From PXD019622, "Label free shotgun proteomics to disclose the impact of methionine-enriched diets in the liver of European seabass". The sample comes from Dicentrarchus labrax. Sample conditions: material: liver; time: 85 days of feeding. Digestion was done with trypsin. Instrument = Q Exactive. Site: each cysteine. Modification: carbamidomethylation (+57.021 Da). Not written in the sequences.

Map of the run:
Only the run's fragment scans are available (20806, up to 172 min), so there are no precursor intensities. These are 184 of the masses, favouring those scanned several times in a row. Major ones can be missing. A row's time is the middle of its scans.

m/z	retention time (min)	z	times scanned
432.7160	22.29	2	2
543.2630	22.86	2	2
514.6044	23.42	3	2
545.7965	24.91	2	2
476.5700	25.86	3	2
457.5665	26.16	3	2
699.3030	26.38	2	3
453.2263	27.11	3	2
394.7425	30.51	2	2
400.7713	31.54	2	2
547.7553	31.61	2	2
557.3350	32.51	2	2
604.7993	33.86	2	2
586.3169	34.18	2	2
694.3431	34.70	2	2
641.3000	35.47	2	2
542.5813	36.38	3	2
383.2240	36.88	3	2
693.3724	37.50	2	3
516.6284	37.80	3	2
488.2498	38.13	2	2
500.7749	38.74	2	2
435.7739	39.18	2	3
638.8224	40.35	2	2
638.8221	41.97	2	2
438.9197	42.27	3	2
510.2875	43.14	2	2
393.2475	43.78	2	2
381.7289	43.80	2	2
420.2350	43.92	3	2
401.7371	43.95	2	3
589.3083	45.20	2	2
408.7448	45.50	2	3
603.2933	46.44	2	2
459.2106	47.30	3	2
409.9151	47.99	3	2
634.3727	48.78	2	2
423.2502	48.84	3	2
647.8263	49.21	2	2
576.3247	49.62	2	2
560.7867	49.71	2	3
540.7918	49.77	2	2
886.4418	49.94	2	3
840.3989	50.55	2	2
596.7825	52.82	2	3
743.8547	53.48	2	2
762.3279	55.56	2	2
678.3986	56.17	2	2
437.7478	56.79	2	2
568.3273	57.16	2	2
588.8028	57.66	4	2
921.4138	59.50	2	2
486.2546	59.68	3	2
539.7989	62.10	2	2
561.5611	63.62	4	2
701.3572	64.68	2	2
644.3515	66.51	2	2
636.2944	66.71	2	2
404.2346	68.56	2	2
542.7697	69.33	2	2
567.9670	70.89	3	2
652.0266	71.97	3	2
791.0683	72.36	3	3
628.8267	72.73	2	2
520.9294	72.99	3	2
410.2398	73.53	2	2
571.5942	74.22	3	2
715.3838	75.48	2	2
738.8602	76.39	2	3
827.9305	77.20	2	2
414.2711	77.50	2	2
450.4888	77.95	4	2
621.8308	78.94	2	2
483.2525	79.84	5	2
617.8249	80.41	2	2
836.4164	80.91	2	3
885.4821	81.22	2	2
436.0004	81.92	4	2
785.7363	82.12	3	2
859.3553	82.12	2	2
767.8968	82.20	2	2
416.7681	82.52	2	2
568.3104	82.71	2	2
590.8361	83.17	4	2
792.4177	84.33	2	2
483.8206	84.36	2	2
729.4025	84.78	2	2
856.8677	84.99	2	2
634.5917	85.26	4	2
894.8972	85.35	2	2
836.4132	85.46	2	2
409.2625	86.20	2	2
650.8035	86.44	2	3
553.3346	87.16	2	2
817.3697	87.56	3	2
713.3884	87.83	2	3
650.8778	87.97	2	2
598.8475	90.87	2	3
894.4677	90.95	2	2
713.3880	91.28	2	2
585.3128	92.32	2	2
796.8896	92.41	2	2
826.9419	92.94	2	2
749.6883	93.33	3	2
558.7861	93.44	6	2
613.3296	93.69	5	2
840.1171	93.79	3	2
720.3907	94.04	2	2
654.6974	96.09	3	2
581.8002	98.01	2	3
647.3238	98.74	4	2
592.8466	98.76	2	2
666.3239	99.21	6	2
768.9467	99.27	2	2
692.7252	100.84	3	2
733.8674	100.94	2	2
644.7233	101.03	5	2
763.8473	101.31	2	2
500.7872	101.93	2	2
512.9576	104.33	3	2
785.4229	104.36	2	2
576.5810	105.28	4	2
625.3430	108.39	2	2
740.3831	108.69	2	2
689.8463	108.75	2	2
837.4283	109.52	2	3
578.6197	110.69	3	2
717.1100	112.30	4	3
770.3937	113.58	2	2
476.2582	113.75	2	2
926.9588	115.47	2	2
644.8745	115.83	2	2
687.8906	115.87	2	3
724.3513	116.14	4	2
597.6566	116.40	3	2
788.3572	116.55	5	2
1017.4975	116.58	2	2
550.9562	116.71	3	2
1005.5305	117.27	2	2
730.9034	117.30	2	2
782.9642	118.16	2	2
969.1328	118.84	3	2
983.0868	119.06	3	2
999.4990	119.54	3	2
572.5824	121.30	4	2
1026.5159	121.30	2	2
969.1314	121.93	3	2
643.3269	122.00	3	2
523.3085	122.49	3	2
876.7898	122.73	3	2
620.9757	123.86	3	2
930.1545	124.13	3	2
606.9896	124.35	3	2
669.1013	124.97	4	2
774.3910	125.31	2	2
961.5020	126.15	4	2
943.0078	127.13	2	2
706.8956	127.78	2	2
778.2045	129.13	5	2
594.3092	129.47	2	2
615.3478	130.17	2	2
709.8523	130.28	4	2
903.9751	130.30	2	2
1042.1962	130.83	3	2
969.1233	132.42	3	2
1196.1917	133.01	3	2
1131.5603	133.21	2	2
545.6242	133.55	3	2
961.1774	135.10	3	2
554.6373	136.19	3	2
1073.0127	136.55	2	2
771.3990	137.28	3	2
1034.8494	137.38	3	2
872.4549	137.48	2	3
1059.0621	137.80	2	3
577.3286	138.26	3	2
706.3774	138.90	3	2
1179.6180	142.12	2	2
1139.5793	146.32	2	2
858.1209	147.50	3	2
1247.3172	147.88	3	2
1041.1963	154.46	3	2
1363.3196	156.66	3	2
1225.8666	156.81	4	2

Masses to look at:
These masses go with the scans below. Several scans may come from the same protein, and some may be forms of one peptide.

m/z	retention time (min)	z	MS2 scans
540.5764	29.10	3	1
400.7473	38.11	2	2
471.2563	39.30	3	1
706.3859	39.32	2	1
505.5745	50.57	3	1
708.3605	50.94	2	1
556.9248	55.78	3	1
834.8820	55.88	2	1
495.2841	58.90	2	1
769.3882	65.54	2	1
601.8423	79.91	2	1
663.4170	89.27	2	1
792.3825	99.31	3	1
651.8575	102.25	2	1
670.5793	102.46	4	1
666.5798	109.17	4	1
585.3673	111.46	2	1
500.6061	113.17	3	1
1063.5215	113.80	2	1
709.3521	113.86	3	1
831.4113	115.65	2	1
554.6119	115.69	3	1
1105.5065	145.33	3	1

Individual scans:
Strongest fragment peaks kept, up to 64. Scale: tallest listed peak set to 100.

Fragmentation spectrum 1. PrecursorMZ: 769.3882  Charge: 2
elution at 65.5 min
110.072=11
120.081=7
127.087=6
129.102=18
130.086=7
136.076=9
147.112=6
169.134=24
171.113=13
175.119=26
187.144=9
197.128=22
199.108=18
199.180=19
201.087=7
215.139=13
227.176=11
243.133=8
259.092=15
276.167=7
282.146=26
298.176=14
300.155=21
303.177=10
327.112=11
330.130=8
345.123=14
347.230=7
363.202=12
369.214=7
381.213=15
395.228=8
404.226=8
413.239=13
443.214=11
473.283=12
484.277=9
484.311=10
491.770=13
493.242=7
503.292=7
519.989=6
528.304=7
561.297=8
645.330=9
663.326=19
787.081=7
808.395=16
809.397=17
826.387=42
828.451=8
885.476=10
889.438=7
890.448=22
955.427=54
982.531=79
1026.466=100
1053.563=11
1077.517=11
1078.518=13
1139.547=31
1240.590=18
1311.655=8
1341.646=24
Candidate peptides: {"VPTTLAEYCVQTR": "99%"}
Protein: E2 ubiquitin-conjugating enzyme (UBE2R2, E6ZG19)
Assigned peaks: 1026.466: y8, 955.427: y7, 826.387: y6, 1139.547: y9, 175.119: y1, 282.146: internal PTT-H2O, 1341.646: y11, 169.134: a2, 197.128: b2, 300.155: internal PTT, 663.326: y5, 199.108: internal PT, 1240.590: y10, 381.213: b4-H2O, 298.176: b3, 413.239: internal PTTL, 215.139: internal TL, 171.113: internal PT-CO, 136.076: Imm-Y, 484.277: internal PTTLA, 187.144: internal TL-CO, 404.226: y3, 201.087: internal AE, 276.167: y2, 503.292: y4

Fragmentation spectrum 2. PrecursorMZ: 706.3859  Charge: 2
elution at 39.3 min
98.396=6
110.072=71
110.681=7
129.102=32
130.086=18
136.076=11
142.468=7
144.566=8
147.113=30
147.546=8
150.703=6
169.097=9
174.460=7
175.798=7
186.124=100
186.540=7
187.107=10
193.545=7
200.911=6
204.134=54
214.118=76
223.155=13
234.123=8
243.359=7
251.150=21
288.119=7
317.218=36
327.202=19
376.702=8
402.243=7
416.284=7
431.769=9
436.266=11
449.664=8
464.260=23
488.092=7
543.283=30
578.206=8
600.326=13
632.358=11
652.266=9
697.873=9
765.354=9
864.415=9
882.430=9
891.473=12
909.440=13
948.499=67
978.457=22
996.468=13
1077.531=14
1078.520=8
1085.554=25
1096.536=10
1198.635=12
Candidate peptides: {"NVLHGSTAESVLGK": "90%"}
Protein: Vitellogenin domain-containing protein (mttp, A0A8C4GF82)
Assigned peaks: 186.124: a2, 214.118: b2, 110.072: Imm-H, 948.499: y10, 204.134: y2, 317.218: y3, 129.102: y1-H2O, 543.283: y11(2+), 147.113: y1, 1085.554: y11, 464.260: b4, 978.457: b10-H2O, 251.150: internal LH, 327.202: b3, 130.086: y1-NH3, 1077.531: b11-H2O, 909.440: b9, 223.155: internal LH-CO, 996.468: b10, 1198.635: y12, 891.473: y9, 632.358: y6, 436.266: a4, 187.107: y2-NH3, 697.873: p-NH3(2+), 1078.520: b11-NH3, 416.284: y4, 288.119: internal AES

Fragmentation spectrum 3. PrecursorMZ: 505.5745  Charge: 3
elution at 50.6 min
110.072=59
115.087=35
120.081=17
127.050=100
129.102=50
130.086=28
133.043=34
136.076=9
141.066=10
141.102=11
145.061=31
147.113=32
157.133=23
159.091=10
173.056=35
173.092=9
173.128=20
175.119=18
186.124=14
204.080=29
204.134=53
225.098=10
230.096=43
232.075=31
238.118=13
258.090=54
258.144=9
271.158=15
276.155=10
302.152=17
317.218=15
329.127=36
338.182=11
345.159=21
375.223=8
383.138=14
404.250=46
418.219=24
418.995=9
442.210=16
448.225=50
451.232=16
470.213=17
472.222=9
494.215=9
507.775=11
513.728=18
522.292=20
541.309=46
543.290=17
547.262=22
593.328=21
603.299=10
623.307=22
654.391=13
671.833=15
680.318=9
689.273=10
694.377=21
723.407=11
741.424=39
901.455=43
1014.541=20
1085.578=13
Candidate peptides: {"GDPCALCSLHSIGK": "99%"}
Protein: Macrophage migration inhibitory factor (mif, E1UJ68)
Assigned peaks: 110.072: Imm-H, 204.134: y2, 448.225: y12(3+), 129.102: y1-H2O, 404.250: y4, 541.309: y5, 901.455: y8, 741.424: y7, 329.127: internal PCA, 173.056: b2, 133.043: Imm-C(cam), 147.113: y1, 145.061: a2, 130.086: y1-NH3, 623.307: y11(2+), 345.159: internal CAL, 1014.541: y9, 543.290: y10(2+), 451.232: y8(2+), 442.210: internal PCAL, 271.158: y5(2+), 671.833: y12(2+), 317.218: y3, 186.124: y2-H2O, 654.391: y6, 1085.578: y10, 507.775: y9(2+), 338.182: internal SLH, 723.407: y7-H2O, 689.273: internal PCALCS, 258.144: internal SIG

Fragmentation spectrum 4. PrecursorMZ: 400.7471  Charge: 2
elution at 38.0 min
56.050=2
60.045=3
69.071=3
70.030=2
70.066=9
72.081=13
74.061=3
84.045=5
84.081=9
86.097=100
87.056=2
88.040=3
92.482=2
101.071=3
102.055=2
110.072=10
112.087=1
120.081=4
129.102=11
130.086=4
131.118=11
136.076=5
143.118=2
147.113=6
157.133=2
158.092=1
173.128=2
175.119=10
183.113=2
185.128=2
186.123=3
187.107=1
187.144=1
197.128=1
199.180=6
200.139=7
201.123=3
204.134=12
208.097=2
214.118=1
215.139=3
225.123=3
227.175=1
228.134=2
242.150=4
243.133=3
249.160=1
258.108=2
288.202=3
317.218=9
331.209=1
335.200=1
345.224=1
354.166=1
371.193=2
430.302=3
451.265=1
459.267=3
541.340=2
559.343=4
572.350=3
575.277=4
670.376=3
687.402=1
Candidate peptides: {"LQEILGK": "98%"}
Protein: E1 ubiquitin-activating enzyme (A0A8C4HKC1)
Assigned peaks: 86.097: Imm-L/I, 204.134: y2, 129.102: y1-H2O, 317.218: y3, 84.081: Imm-K-NH3, 199.180: internal IL-CO, 147.113: y1, 84.045: Imm-E-H2O, 559.343: y5, 130.086: y1-NH3, 242.150: b2, 186.123: y2-H2O, 430.302: y4, 215.139: internal EI-CO, 101.071: Imm-Q, 670.376: y6-NH3, 225.123: b2-NH3, 243.133: internal EI, 371.193: b3, 258.108: internal QE, 102.055: Imm-E, 541.340: y5-H2O, 354.166: b3-NH3, 227.175: internal IL, 687.402: y6, 335.200: y6-H2O(2+), 187.107: y2-NH3

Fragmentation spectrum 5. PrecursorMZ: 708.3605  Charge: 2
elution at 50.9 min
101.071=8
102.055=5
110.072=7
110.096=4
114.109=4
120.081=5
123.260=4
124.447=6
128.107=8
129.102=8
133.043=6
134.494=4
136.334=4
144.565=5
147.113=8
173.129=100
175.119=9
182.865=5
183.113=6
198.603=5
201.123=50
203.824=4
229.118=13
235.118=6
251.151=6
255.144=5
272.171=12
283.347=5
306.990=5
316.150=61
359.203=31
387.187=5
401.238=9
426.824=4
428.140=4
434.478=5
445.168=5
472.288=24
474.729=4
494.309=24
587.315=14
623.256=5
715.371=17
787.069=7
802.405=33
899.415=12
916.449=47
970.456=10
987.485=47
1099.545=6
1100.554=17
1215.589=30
Candidate peptides: {"TVDLANSQDISPR": "99%"}
Protein: Tetratricopeptide repeat protein 38 (ttc38, A0A8P4K8A1)
Assigned peaks: 173.129: a2, 316.150: b3, 201.123: b2, 987.485: y9, 916.449: y8, 802.405: y7, 359.203: y3, 1215.589: y11, 472.288: y4, 715.371: y6, 587.315: y5, 229.118: internal DL, 272.171: y2, 899.415: y8-NH3, 970.456: y9-NH3, 175.119: y1, 101.071: Imm-Q, 183.113: b2-H2O, 255.144: y2-NH3, 445.168: internal NSQD

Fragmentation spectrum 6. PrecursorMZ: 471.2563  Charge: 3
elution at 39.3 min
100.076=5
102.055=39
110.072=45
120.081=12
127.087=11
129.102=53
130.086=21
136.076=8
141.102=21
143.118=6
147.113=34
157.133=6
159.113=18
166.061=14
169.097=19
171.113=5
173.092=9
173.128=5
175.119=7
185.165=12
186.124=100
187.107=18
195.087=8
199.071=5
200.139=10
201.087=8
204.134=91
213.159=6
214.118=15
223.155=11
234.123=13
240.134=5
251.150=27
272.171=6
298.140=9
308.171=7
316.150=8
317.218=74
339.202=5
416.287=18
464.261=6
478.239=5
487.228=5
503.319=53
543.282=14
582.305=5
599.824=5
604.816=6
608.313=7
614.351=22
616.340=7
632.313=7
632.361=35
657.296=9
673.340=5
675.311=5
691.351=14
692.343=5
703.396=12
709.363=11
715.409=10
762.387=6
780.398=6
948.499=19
The same neutral mass as scan 2, in a different charge state and at about the same time. Shared peaks include scan 2's b4, y1, y2, y3, y4, y6, y10 and y11(2+).
Candidate peptides: {"NVLHGSTAESVLGK": "99%"}
Protein: Vitellogenin domain-containing protein (mttp, A0A8C4GF82)
Assigned peaks: 186.124: a2, 204.134: y2, 317.218: y3, 129.102: y1-H2O, 503.319: y5, 110.072: Imm-H, 102.055: Imm-E, 632.361: y6, 147.113: y1, 251.150: internal LH, 614.351: y6-H2O, 130.086: y1-NH3, 948.499: y10, 187.107: y2-NH3, 416.287: y4, 159.113: y3(2+), 214.118: b2, 691.351: b7-H2O, 543.282: y11(2+), 185.165: internal VL-CO, 703.396: y7, 223.155: internal LH-CO, 709.363: b7, 298.140: internal ESV-H2O, 173.092: internal TA, 195.087: internal HG, 201.087: internal AE, 316.150: internal ESV, 608.313: b6, 308.171: y6-NH3(2+), 780.398: b8, 143.118: internal LG-CO, 604.816: b12(2+), 464.261: b4, 762.387: b8-H2O, 213.159: internal VL, 599.824: y12(2+), 171.113: internal LG

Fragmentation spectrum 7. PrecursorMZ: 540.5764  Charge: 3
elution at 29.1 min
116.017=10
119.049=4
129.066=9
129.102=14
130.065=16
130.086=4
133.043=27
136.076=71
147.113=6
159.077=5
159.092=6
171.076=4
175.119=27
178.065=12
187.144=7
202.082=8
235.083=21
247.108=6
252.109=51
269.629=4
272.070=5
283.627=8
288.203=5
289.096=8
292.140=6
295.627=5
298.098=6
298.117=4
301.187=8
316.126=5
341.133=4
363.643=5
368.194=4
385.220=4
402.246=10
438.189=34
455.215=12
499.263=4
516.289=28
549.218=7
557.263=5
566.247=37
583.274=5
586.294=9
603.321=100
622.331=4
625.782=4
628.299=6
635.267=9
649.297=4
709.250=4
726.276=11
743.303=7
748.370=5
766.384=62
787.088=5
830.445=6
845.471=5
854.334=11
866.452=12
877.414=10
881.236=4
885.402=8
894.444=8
Candidate peptides: {"NHWQCQYSNNIR": "99%"}
Protein: E1 ubiquitin-activating enzyme (A0A8C4HKC1)
Assigned peaks: 603.321: y5, 136.076: Imm-Y, 766.384: y6, 252.109: b2, 566.247: b4, 438.189: b3, 516.289: y4, 175.119: y1, 133.043: Imm-C(cam), 235.083: b2-NH3, 726.276: b5, 854.334: b6, 402.246: y3, 877.414: y7-NH3, 586.294: y5-NH3, 289.096: internal QC, 202.082: internal SN, 894.444: y7, 283.627: b4(2+), 549.218: b4-NH3, 159.092: Imm-W, 288.203: y2, 748.370: y6-H2O, 316.126: internal SNN, 363.643: b5(2+), 709.250: b5-NH3, 298.117: internal SNN-H2O, 499.263: y4-NH3, 385.220: y3-NH3

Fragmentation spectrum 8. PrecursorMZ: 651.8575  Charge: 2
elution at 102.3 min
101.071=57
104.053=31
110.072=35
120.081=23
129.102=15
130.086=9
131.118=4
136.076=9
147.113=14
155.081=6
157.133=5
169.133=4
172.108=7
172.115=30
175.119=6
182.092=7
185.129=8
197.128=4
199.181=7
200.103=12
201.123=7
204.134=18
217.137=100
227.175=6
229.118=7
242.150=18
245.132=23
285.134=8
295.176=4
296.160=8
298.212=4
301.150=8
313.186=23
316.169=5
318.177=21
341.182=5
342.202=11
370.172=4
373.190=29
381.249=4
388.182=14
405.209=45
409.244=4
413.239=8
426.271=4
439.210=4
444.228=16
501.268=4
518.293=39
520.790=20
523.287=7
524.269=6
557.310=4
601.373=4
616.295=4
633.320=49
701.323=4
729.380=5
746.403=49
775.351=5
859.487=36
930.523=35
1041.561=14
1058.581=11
Candidate peptides: {"MLQALLDISNGK": "99%"}
Protein: Vitellogenin domain-containing protein (mttp, A0A8C4GF82)
Assigned peaks: 217.137: a2, 101.071: Imm-Q, 633.320: y6, 746.403: y7, 405.209: y4, 518.293: y5, 859.487: y8, 930.523: y9, 104.053: Imm-M, 373.190: b3, 313.186: internal LQA, 245.132: b2, 318.177: y3, 520.790: y10-H2O(2+), 242.150: internal LQ, 204.134: y2, 444.228: b4, 129.102: y1-H2O, 388.182: y4-NH3, 1041.561: y10-NH3, 147.113: y1, 200.103: internal QA, 342.202: internal LLD, 1058.581: y10, 130.086: y1-NH3, 413.239: internal ALLD, 185.129: internal AL, 301.150: y3-NH3, 201.123: internal IS, 172.108: internal QA-CO, 199.181: internal LL-CO, 229.118: internal LD, 227.175: internal LL, 157.133: internal AL-CO, 729.380: y7-NH3, 616.295: y6-NH3, 557.310: b5, 501.268: y5-NH3, 298.212: internal ALL, 426.271: internal LQAL

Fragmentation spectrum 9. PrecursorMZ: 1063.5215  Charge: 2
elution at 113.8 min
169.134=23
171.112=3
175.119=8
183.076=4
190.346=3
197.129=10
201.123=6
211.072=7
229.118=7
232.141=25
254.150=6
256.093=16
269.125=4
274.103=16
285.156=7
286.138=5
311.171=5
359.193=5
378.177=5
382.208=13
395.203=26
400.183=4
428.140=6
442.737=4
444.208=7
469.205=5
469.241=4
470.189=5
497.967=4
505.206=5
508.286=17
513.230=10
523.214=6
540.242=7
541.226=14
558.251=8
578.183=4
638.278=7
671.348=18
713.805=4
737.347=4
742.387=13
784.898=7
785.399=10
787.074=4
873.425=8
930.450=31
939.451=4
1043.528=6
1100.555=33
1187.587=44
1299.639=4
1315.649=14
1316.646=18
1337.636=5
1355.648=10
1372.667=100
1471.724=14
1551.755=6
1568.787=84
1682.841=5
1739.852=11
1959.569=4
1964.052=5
Candidate peptides: {"ASDLGNPVGQSGLGMAYLYGR": "99%"}
Protein: Protein sel-1 homolog 1 (sel1l, A0A8P4G4M3)
Assigned peaks: 1372.667: y13, 1568.787: y15, 1187.587: y11, 1100.555: y10, 930.450: y8, 395.203: y3, 232.141: y2, 169.134: internal PV-CO, 671.348: y5, 1316.646: y12 13C, 508.286: y4, 256.093: b3-H2O, 274.103: b3, 541.226: b6-NH3, 1471.724: y14, 1315.649: y12, 742.387: y6, 382.208: internal LGNP, 1739.852: y17, 1355.648: y13-NH3, 197.129: internal PV, 785.399: y15(2+) 13C, 175.119: y1, 873.425: y7, 558.251: b6, 229.118: internal DL, 638.278: b7-NH3, 784.898: y15(2+), 444.208: b5, 285.156: internal LGN, 540.242: b6-H2O, 1043.528: y9, 1551.755: y15-NH3, 201.123: internal DL-CO, 254.150: internal PVG, 311.171: internal NPV, 378.177: y3-NH3, 286.138: internal DLG, 1682.841: y16, 269.125: internal GNP, 469.241: internal PVGQS, 939.451: b10, 400.183: internal DLGN, 737.347: b8-NH3, 171.112: internal LG

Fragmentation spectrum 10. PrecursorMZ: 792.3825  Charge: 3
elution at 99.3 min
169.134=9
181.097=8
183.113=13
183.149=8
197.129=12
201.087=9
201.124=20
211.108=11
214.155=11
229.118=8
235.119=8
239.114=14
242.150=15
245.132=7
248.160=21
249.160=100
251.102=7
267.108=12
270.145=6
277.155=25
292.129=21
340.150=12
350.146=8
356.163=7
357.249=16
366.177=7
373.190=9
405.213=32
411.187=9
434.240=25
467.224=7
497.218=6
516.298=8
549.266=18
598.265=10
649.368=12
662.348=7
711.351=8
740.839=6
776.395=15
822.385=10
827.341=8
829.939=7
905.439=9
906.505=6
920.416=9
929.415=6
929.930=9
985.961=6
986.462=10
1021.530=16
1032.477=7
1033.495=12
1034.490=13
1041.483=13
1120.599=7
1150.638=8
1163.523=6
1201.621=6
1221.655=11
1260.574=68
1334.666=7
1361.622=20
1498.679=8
Candidate peptides: {"LYQLMVEHTPEEENLDWTK": "99%"}
Protein: L-type lectin-like domain-containing protein (lman2, A0A8P4GA98)
Assigned peaks: 249.160: a2, 1260.574: y10, 405.213: b3, 277.155: b2, 434.240: y3, 292.129: internal YQ, 248.160: y2, 201.124: internal VE-CO, 1361.622: y11, 549.266: y4, 776.395: y6, 242.150: internal QL, 239.114: internal HT, 1041.483: y17-NH3(2+), 267.108: internal EH, 211.108: internal VE-H2O, 214.155: internal QL-CO, 986.462: y16(2+) 13C, 920.416: y15-H2O(2+), 905.439: y7, 373.190: internal QLM, 1498.679: y12, 229.118: internal VE, 662.348: y5, 245.132: internal LM, 467.224: internal VEHT, 366.177: internal VEH, 929.415: y15(2+), 1163.523: y9, 740.839: y12-H2O(2+), 985.961: y16(2+), 497.218: internal MVEH
Probably mixed in: YSITVDASVPYTIR, charge 2, m/z 792.92; its peaks: 251.102: b2, 649.368: y5, 906.505: y8, 1021.530: y9, 1120.599: y10, 1221.655: y11

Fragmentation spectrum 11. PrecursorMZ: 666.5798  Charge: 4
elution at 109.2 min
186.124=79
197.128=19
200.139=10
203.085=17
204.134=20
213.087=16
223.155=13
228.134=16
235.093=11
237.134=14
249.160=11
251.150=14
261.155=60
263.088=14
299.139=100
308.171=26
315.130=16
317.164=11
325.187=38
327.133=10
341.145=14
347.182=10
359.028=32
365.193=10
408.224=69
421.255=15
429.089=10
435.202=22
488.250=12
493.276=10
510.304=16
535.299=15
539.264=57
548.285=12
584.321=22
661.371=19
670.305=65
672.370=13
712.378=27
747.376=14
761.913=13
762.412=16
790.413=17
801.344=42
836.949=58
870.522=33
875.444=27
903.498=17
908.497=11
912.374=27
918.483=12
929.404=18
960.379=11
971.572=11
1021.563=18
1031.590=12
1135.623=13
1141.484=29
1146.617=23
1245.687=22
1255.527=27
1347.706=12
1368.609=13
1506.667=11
Candidate peptides: {"AMGKPVQYIAVHINPDQMMMFGGK": "99%"}
Protein: Macrophage migration inhibitory factor (mif, E1UJ68)
Assigned peaks: 186.124: y2-H2O, 408.224: y4, 670.305: y6, 261.155: y3, 539.264: y5, 801.344: y7, 325.187: internal PVQ, 1141.484: y10, 1255.527: y11, 912.374: y8-NH3, 712.378: b7, 875.444: b8, 308.171: internal AVH, 584.321: b6, 204.134: y2, 929.404: y8, 203.085: b2, 762.412: b14(2+) 13C, 421.255: internal IAVH, 341.145: internal PDQ, 1368.609: y12, 672.370: internal PVQYIA, 761.913: b14(2+), 488.250: internal PVQY, 317.164: internal MGK, 365.193: internal HIN

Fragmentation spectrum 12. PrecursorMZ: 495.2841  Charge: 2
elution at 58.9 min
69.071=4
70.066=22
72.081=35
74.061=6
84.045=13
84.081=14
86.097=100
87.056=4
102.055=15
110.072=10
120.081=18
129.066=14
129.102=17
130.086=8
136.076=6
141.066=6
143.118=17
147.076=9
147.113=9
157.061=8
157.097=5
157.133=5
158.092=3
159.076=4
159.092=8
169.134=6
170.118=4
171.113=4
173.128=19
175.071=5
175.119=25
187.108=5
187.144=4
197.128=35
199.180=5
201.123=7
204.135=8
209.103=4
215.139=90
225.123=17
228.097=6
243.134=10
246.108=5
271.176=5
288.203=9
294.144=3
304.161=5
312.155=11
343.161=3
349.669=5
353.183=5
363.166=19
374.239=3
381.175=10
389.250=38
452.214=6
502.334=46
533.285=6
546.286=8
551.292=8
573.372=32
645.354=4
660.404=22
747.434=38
Candidate peptides: {"ELSSALTIR": "99%"}
Protein: Ig-like domain-containing protein (LOC127358019, A0A8C4ILH5)
Assigned peaks: 86.097: Imm-L/I, 215.139: a2, 502.334: y4, 747.434: y7, 389.250: y3, 573.372: y5, 175.119: y1, 660.404: y6, 173.128: internal LS-CO, 225.123: b2-H2O, 102.055: a1, 84.045: Imm-E-H2O, 312.155: b3-H2O, 243.134: b2, 288.203: y2, 147.076: internal SS-CO, 157.061: internal SS-H2O, 201.123: internal LS, 228.097: internal SSA-H2O, 141.066: internal SA-H2O, 74.061: Imm-T, 175.071: internal SS, 271.176: y2-NH3, 246.108: internal SSA, 159.076: internal SA, 158.092: y1-NH3

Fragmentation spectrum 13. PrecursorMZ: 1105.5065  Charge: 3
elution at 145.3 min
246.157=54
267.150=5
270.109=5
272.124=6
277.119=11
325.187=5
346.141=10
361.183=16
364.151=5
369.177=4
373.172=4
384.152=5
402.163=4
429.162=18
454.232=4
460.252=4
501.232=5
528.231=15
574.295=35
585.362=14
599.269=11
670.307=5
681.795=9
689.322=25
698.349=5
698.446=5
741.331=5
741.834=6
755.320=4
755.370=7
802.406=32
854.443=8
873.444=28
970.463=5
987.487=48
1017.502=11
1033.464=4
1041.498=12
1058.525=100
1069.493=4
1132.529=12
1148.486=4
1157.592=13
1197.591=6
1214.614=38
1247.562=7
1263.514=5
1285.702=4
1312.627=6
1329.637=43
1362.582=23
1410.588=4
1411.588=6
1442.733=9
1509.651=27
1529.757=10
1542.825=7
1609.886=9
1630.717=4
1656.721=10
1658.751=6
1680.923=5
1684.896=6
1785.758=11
Candidate peptides: {"VGPDTERVYDDDFFESLDGVANALDNVDAR": "99%"}
Protein: E1 ubiquitin-activating enzyme (A0A8C4HKC1)
Assigned peaks: 1058.525: y10, 246.157: y2, 987.487: y9, 1329.637: y13, 1214.614: y12, 574.295: y5, 802.406: y7, 873.444: y8, 1509.651: b13, 689.322: y6, 1362.582: b12, 361.183: y3, 1157.592: y11, 1132.529: b10, 1041.498: y10-NH3, 599.269: b6, 277.119: internal FE, 1785.758: b15, 1017.502: b9, 1656.721: b14, 346.141: internal FES-H2O, 1529.757: y15, 681.795: b12(2+), 1442.733: y14, 854.443: b8, 755.370: b7, 1247.562: b11, 272.124: internal DGV, 1312.627: y13-NH3, 1197.591: y12-NH3, 270.109: internal GPD, 970.463: y9-NH3, 364.151: internal FES, 698.349: internal PDTERV, 460.252: y4, 373.172: internal SLDG, 369.177: b4

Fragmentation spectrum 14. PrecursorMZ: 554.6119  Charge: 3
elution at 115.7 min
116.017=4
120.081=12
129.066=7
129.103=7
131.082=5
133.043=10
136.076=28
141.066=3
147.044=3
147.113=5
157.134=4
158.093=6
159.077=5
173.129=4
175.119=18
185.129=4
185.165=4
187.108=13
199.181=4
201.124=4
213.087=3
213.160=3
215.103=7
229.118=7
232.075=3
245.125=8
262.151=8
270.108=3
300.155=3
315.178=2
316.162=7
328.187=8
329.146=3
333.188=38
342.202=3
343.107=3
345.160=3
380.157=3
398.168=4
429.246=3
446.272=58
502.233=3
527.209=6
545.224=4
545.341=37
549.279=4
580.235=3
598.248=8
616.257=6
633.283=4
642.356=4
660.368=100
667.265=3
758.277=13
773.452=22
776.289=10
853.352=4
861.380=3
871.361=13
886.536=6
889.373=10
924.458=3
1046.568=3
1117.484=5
Candidate peptides: {"GAGTEEACLIDVLASR": "99%"}
Protein: Annexin (anxa4, A0A8P4KQ98)
Assigned peaks: 660.368: y6, 446.272: y4, 333.188: y3, 545.341: y5, 773.452: y7, 175.119: y1, 871.361: b9-H2O, 187.108: internal DV-CO, 758.277: b8-H2O, 776.289: b8, 133.043: Imm-C(cam), 889.373: b9, 262.151: y2, 245.125: y2-NH3, 598.248: b7-H2O, 328.187: internal IDV, 316.162: y3-NH3, 229.118: internal ID, 215.103: internal DV, 129.066: b2, 158.093: a3, 886.536: y8, 616.257: b7, 527.209: b6-H2O, 159.077: internal GT, 1117.484: b11, 131.082: internal GT-CO, 642.356: y6-H2O, 157.134: internal LA-CO, 185.165: internal VL-CO, 545.224: b6, 201.124: internal ID-CO, 185.129: internal LA, 398.168: b5-H2O, 232.075: internal AC, 429.246: y4-NH3, 502.233: internal CLID, 141.066: internal GT-H2O, 345.160: internal ACL, 1046.568: y9, 342.202: internal LID, 213.160: internal VL, 861.380: a9, 315.178: y3-H2O

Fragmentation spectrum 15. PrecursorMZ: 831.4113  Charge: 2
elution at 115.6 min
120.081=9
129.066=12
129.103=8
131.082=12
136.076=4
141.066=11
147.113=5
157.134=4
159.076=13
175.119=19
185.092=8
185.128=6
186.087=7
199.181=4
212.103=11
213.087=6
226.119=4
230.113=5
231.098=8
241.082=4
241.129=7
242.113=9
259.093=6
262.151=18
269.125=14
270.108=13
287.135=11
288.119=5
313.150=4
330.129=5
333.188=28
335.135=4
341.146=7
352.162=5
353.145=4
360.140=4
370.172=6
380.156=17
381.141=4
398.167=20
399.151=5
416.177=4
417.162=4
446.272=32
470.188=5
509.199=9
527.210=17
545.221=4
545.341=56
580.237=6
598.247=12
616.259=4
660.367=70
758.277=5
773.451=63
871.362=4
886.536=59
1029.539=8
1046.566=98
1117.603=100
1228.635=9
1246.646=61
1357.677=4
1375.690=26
The same neutral mass as scan 14, at another charge and at about the same time. The peaks in common include that scan's y2, y3, y4, y5, y6, y7, y8 and y9.
Candidate peptides: {"GAGTEEACLIDVLASR": "99%"}
Protein: Annexin (anxa4, A0A8P4KQ98)
Assigned peaks: 1117.603: y10, 1046.566: y9, 660.367: y6, 773.451: y7, 1246.646: y11, 886.536: y8, 545.341: y5, 446.272: y4, 333.188: y3, 1375.690: y12, 398.167: b5-H2O, 175.119: y1, 262.151: y2, 527.210: b6-H2O, 269.125: b4-H2O, 159.076: internal GT, 270.108: internal GTE-H2O, 598.247: b7-H2O, 131.082: internal GT-CO, 129.066: b2, 141.066: internal GT-H2O, 212.103: internal AGT-H2O, 287.135: b4, 1228.635: y11-H2O, 1029.539: y9-NH3, 231.098: internal TE, 186.087: b3, 259.093: internal EE, 213.087: internal TE-H2O, 185.128: internal LA, 330.129: internal EEA, 230.113: internal AGT, 288.119: internal GTE, 758.277: b8-H2O, 1357.677: y12-H2O, 157.134: internal LA-CO, 871.362: b9-H2O, 416.177: b5, 241.082: internal EE-H2O, 616.259: b7, 360.140: internal TEE, 545.221: b6, 417.162: internal GTEE

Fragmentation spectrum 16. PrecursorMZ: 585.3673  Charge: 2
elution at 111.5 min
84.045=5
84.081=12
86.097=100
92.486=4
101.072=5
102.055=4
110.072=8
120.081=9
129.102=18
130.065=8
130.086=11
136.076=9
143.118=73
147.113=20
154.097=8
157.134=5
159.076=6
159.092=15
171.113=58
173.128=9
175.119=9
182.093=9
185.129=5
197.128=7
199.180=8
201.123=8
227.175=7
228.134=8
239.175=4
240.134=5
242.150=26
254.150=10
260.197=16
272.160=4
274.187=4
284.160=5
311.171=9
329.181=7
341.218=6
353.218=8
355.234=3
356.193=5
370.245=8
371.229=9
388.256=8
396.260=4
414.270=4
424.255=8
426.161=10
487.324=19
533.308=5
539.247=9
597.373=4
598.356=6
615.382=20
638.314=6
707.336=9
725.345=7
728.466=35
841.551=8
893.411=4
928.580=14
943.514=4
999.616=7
Candidate peptides: {"GLASLLQVQLK": "99%"}
Protein: Vitellogenin domain-containing protein (mttp, A0A8C4GF82)
Assigned peaks: 86.097: Imm-L/I, 143.118: a2, 171.113: b2, 728.466: y6, 242.150: b3, 615.382: y5, 147.113: y1, 487.324: y4, 129.102: y1-H2O, 260.197: y2, 928.580: y8, 84.081: Imm-K-NH3, 130.086: y1-NH3, 254.150: internal LAS-H2O, 311.171: b4-H2O, 371.229: y3-NH3, 173.128: internal SL-CO, 228.134: internal QV, 201.123: internal SL, 841.551: y7, 199.180: internal LL-CO, 424.255: b5-H2O, 388.256: y3, 370.245: y3-H2O, 329.181: b4, 227.175: internal LL, 999.616: y9, 341.218: internal LQV, 159.076: internal AS, 598.356: y5-NH3, 84.045: Imm-Q-NH3, 157.134: internal LA-CO, 101.072: Imm-Q, 185.129: internal LA, 356.193: internal QVQ, 272.160: internal LAS, 355.234: internal LLQ

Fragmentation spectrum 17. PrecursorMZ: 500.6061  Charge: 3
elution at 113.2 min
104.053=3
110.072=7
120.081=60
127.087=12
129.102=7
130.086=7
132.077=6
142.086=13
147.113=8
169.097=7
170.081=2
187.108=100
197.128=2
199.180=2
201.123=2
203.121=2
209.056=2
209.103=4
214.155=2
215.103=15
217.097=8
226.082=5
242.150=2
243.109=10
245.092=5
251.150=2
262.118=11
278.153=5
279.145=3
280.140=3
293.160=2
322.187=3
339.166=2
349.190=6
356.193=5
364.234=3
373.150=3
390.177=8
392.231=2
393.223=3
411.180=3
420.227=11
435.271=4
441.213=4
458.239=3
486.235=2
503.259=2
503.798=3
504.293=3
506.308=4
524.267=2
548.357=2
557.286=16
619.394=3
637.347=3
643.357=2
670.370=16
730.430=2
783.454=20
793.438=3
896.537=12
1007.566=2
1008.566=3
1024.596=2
Candidate peptides: {"DVFNQLLIHAAMK": "99%"}
Protein: Tetratricopeptide repeat protein 38 (ttc38, A0A8P4K8A1)
Assigned peaks: 187.108: a2, 120.081: Imm-F, 783.454: y7, 557.286: y5, 670.370: y6, 215.103: b2, 896.537: y8, 420.227: y4, 262.118: internal FN, 243.109: internal NQ, 390.177: internal FNQ, 147.113: y1, 130.086: y1-NH3, 129.102: y1-H2O, 110.072: Imm-H, 349.190: y3, 356.193: internal NQL, 278.153: y2, 209.103: internal HA, 435.271: internal LIHA, 322.187: internal IHA, 104.053: Imm-M, 280.140: internal HAA, 393.223: internal IHAA, 411.180: internal HAAM, 504.293: y9-NH3(2+), 279.145: y5(2+), 1008.566: y9-NH3 13C, 364.234: internal LIH, 1024.596: y9, 1007.566: y9-NH3, 503.259: internal FNQL, 251.150: internal IH, 392.231: y7(2+), 214.155: internal QL-CO, 643.357: y11(2+), 242.150: internal QL

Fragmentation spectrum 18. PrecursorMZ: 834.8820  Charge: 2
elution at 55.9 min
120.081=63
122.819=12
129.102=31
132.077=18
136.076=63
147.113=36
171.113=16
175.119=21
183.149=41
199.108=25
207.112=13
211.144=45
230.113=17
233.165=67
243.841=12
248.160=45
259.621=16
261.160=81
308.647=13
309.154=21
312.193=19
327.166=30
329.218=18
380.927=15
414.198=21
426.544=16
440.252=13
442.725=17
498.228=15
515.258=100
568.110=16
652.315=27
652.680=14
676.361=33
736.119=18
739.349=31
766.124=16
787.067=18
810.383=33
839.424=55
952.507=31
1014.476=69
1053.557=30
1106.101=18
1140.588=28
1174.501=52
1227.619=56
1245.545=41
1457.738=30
Candidate peptides: {"FLYACGFASHPNER": "99%"}
Protein: Vitellogenin domain-containing protein (mttp, A0A8C4GF82)
Assigned peaks: 515.258: y4, 261.160: b2, 1014.476: y9, 233.165: a2, 136.076: Imm-Y, 120.081: Imm-F, 1174.501: y10, 1245.545: y11, 810.383: y7, 739.349: y6, 652.315: y5, 175.119: y1, 498.228: y4-NH3
Probably mixed in: LPTQSSTLYSNNITK, charge 2, m/z 833.94; its peaks: 147.113: y1, 211.144: b2, 248.160: y2, 312.193: b3, 440.252: b4, 676.361: y6, 839.424: y7, 952.507: y8, 1053.557: y9, 1140.588: y10, 1227.619: y11

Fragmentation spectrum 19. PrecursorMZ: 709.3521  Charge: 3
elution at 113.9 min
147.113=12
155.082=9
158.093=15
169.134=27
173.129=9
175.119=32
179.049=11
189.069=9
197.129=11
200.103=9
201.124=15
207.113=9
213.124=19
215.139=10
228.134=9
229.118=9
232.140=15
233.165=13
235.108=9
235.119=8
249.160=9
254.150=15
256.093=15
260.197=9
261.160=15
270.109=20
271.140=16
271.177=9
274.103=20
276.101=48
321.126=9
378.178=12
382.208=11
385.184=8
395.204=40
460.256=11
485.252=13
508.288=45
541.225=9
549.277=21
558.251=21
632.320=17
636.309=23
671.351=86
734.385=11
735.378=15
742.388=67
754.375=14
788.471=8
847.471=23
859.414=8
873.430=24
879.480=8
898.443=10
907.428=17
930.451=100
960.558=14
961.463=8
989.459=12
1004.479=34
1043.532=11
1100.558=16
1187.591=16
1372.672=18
Same neutral mass as scan 9, at another charge and at about the same time. Recurring here: scan 9's y5, y6, y7, y8, y9, y10, y11 and y13.
Candidate peptides: {"ASDLGNPVGQSGLGMAYLYGR": "99%"}
Protein: Protein sel-1 homolog 1 (sel1l, A0A8P4G4M3)
Assigned peaks: 930.451: y8, 671.351: y5, 742.388: y6, 508.288: y4, 395.204: y3, 175.119: y1, 169.134: internal PV-CO, 873.430: y7, 558.251: b6, 274.103: b3, 1372.672: y13, 1100.558: y10, 1187.591: y11, 201.124: internal DL-CO, 158.093: y1-NH3, 254.150: internal PVG, 232.140: y2, 256.093: b3-H2O, 754.375: b8, 378.178: y3-NH3, 1043.532: y9, 197.129: internal PV, 382.208: internal LGNP, 189.069: internal GM, 207.113: internal AY-CO, 235.108: internal AY, 541.225: b6-NH3, 228.134: internal GLG, 229.118: internal DL

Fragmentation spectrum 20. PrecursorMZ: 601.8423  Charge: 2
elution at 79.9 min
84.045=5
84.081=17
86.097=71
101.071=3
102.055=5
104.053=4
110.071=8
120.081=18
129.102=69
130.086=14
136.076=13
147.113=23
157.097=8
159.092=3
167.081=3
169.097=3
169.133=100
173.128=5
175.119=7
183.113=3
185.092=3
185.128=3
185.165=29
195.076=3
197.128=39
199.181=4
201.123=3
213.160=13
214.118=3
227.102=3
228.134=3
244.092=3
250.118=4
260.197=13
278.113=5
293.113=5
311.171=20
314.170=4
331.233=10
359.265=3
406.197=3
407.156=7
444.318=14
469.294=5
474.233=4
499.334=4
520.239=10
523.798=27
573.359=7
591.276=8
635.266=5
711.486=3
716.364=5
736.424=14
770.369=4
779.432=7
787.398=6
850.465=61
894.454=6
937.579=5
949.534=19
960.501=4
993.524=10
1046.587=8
Candidate peptides: {"GVPVNYELALK": "99%"}
Protein: Protein sel-1 homolog 1 (sel1l, A0A8P4G4M3)
Assigned peaks: 169.133: internal VP-CO, 86.097: Imm-L/I, 129.102: a2, 850.465: y7, 197.128: internal VP, 523.798: y9(2+), 147.113: y1, 311.171: internal PVN, 949.534: y8, 84.081: Imm-K-NH3, 444.318: y4, 736.424: y6, 130.086: y1-NH3, 136.076: Imm-Y, 260.197: y2, 520.239: internal NYEL, 331.233: y3, 157.097: b2, 1046.587: y9, 407.156: internal NYE, 573.359: y5, 84.045: Imm-E-H2O, 716.364: internal PVNYEL, 278.113: internal NY, 293.113: internal YE, 102.055: Imm-E, 250.118: internal NY-CO, 314.170: internal ELA, 474.233: internal PVNY, 406.197: internal YEL, 214.118: internal VN, 185.128: internal LA

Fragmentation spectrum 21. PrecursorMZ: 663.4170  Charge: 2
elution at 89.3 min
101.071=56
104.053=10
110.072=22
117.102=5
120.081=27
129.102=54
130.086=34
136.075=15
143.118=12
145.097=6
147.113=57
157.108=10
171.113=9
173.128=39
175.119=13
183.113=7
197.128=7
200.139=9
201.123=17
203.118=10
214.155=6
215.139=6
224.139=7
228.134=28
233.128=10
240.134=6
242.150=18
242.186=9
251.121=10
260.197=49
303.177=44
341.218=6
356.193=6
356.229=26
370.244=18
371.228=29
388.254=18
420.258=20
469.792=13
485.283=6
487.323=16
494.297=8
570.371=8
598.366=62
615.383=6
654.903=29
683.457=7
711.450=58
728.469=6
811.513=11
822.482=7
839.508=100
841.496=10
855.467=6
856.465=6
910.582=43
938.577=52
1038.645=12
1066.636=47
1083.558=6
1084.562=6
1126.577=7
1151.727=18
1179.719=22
Relative to scan 16, the neutral mass is about 156.10 Da heavier. Recurring here: scan 16's y1, y2, y3, y4, y5 and y6. Moved by the same mass: scan 16's b4 to 485.283 (b5 here).
Candidate peptides: {"RGLASLLQVQLK": "99%"}
Protein: Vitellogenin domain-containing protein (mttp, A0A8C4GF82)
Assigned peaks: 839.508: b8, 598.366: b6, 711.450: b7, 147.113: y1, 101.071: Imm-Q, 129.102: y1-H2O, 938.577: b9, 260.197: y2, 1066.636: b10, 910.582: a9, 173.128: internal SL-CO, 130.086: y1-NH3, 371.228: y3-NH3, 654.903: p-NH3(2+), 228.134: internal QV, 356.229: b7(2+), 1179.719: b11, 420.258: b8(2+), 242.150: internal LQ, 388.254: y3, 1151.727: a11, 370.244: y3-H2O, 201.123: internal SL, 487.323: y4, 469.792: b9(2+), 143.118: internal GL-CO, 1038.645: a10, 811.513: a8, 242.186: y2-H2O, 171.113: internal GL, 200.139: internal QV-CO, 570.371: a6, 822.482: b8-NH3, 683.457: a7, 183.113: internal SL-H2O, 615.383: y5, 341.218: internal LQV, 214.155: internal LQ-CO, 728.469: y6, 485.283: b5, 356.193: internal QVQ

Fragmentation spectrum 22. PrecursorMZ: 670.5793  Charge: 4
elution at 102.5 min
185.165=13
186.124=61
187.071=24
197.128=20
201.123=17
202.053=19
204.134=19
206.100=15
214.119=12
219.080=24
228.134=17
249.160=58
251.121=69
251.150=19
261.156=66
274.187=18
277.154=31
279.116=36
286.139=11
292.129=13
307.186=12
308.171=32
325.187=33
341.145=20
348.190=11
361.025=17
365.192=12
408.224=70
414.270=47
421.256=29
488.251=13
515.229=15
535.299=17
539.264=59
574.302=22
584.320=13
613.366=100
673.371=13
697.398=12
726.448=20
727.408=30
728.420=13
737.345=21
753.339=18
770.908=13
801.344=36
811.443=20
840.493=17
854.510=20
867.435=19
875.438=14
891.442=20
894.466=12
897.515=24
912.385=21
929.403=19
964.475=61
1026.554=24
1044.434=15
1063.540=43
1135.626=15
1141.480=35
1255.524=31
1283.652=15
Relative to scan 11, the neutral mass is about 16.00 Da heavier. Recurring here: scan 11's y2, y3, y4, y5, y7, y8, y10 and y11. Shifted by that mass: that scan's b2 to 219.080, b8 to 891.442.
Candidate peptides: {"AM(+15.99)GKPVQYIAVHINPDQMMMFGGK": "99%"}
Protein: Macrophage migration inhibitory factor (mif, E1UJ68)
Assigned peaks: 408.224: y4, 261.156: y3, 186.124: y2-H2O, 539.264: y5, 801.344: y7, 1141.480: y10, 325.187: internal PVQ, 308.171: internal AVH, 1255.524: y11, 421.256: internal IAVH, 219.080: b2, 912.385: y8-NH3, 341.145: internal PDQ, 891.442: b8, 929.403: y8, 204.134: y2, 867.435: b16-NH3(2+), 753.339: y13(2+), 1044.434: y9, 488.251: internal PVQY, 365.192: internal HIN, 348.190: internal YIA

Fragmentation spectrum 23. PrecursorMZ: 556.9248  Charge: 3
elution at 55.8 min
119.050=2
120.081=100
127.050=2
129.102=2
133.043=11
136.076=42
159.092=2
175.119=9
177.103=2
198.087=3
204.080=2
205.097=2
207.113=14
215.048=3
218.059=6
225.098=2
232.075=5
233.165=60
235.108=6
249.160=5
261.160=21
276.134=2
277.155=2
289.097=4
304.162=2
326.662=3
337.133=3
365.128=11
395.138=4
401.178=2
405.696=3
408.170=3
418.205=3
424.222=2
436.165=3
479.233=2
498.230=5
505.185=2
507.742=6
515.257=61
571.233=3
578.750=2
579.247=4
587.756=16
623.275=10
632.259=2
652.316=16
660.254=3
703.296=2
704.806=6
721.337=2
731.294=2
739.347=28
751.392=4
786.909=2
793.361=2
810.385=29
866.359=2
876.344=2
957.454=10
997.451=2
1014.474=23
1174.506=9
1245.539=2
Same neutral mass as scan 18, in a different charge state and at about the same time. Shared peaks include scan 18's y1, y4, y5, y6, y7, y9, y10 and y11.
Candidate peptides: {"FLYACGFASHPNER": "99%"}
Protein: Vitellogenin domain-containing protein (mttp, A0A8C4GF82)
Assigned peaks: 120.081: Imm-F, 515.257: y4, 233.165: a2, 136.076: Imm-Y, 810.385: y7, 739.347: y6, 1014.474: y9, 261.160: b2, 587.756: y10(2+), 652.316: y5, 207.113: internal YA-CO, 133.043: Imm-C(cam), 365.128: internal CGF, 957.454: y8, 623.275: y11(2+), 1174.506: y10, 175.119: y1, 235.108: internal YA, 218.059: internal CG, 507.742: y9(2+), 704.806: y12(2+), 232.075: internal AC, 249.160: internal LY-CO, 498.230: y4-NH3, 289.097: internal ACG, 395.138: internal YAC, 579.247: y10-NH3(2+), 436.165: internal ACGF, 405.696: y7(2+), 326.662: y5(2+), 418.205: y3, 479.233: y8(2+), 277.155: internal LY, 1245.539: y11, 177.103: internal GF-CO, 401.178: y3-NH3, 225.098: internal SH, 997.451: y9-NH3, 205.097: internal GF, 304.162: y2, 204.080: internal AC-CO, 721.337: y6-H2O, 578.750: y10-H2O(2+), 276.134: internal GFA, 793.361: y7-NH3, 424.222: b3

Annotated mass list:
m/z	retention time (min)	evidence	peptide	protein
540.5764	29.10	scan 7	NHWQCQYSNNIR	E1 ubiquitin-activating enzyme (A0A8C4HKC1)
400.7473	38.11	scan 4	LQEILGK	E1 ubiquitin-activating enzyme (A0A8C4HKC1)
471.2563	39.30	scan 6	NVLHGSTAESVLGK	mttp
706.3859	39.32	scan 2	NVLHGSTAESVLGK	mttp
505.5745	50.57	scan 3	GDPCALCSLHSIGK	mif
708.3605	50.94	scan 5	TVDLANSQDISPR	ttc38
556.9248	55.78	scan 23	FLYACGFASHPNER	mttp
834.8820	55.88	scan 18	FLYACGFASHPNER	mttp
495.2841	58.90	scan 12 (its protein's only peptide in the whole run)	ELSSALTIR	Ig-like domain-containing protein (A0A8C4ILH5) (rests on one peptide)
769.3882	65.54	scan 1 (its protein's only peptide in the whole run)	VPTTLAEYCVQTR	UBE2R2 (rests on one peptide)
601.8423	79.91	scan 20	GVPVNYELALK	sel1l
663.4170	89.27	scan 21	RGLASLLQVQLK	mttp
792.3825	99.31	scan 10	LYQLMVEHTPEEENLDWTK	lman2
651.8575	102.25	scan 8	MLQALLDISNGK	mttp
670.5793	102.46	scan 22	AM(+15.99)GKPVQYIAVHINPDQMMMFGGK	mif
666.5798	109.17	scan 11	AMGKPVQYIAVHINPDQMMMFGGK	mif
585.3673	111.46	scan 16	GLASLLQVQLK	mttp
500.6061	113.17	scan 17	DVFNQLLIHAAMK	ttc38
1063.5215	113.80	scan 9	ASDLGNPVGQSGLGMAYLYGR	sel1l
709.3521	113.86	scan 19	ASDLGNPVGQSGLGMAYLYGR	sel1l
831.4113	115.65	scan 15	GAGTEEACLIDVLASR	anxa4
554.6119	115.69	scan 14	GAGTEEACLIDVLASR	anxa4
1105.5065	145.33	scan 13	VGPDTERVYDDDFFESLDGVANALDNVDAR	E1 ubiquitin-activating enzyme (A0A8C4HKC1)

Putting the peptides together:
- Scans 2, 6, 8, 16, 18, 21 and 23: 5 peptides of Vitellogenin domain-containing protein (mttp, A0A8C4GF82). These scans cover residues 102-115, 152-163 and 395-420 of its 888 residues.
- Scans 3, 11 and 22: 2 peptides of Macrophage migration inhibitory factor (mif, E1UJ68). These scans cover residues 30-67 of its 115 residues.
- Scans 4, 7 and 13: 3 peptides of E1 ubiquitin-activating enzyme (A0A8C4HKC1). These scans cover residues 489-495, 578-607 and 738-749 of its 1083 residues.
- Scans 5 and 17: 2 peptides of Tetratricopeptide repeat protein 38 (ttc38, A0A8P4K8A1). These scans cover residues 95-107 and 415-427 of its 466 residues.
- Scans 9, 19 and 20: 2 peptides of Protein sel-1 homolog 1 (sel1l, A0A8P4G4M3). These scans cover residues 435-466 of its 814 residues.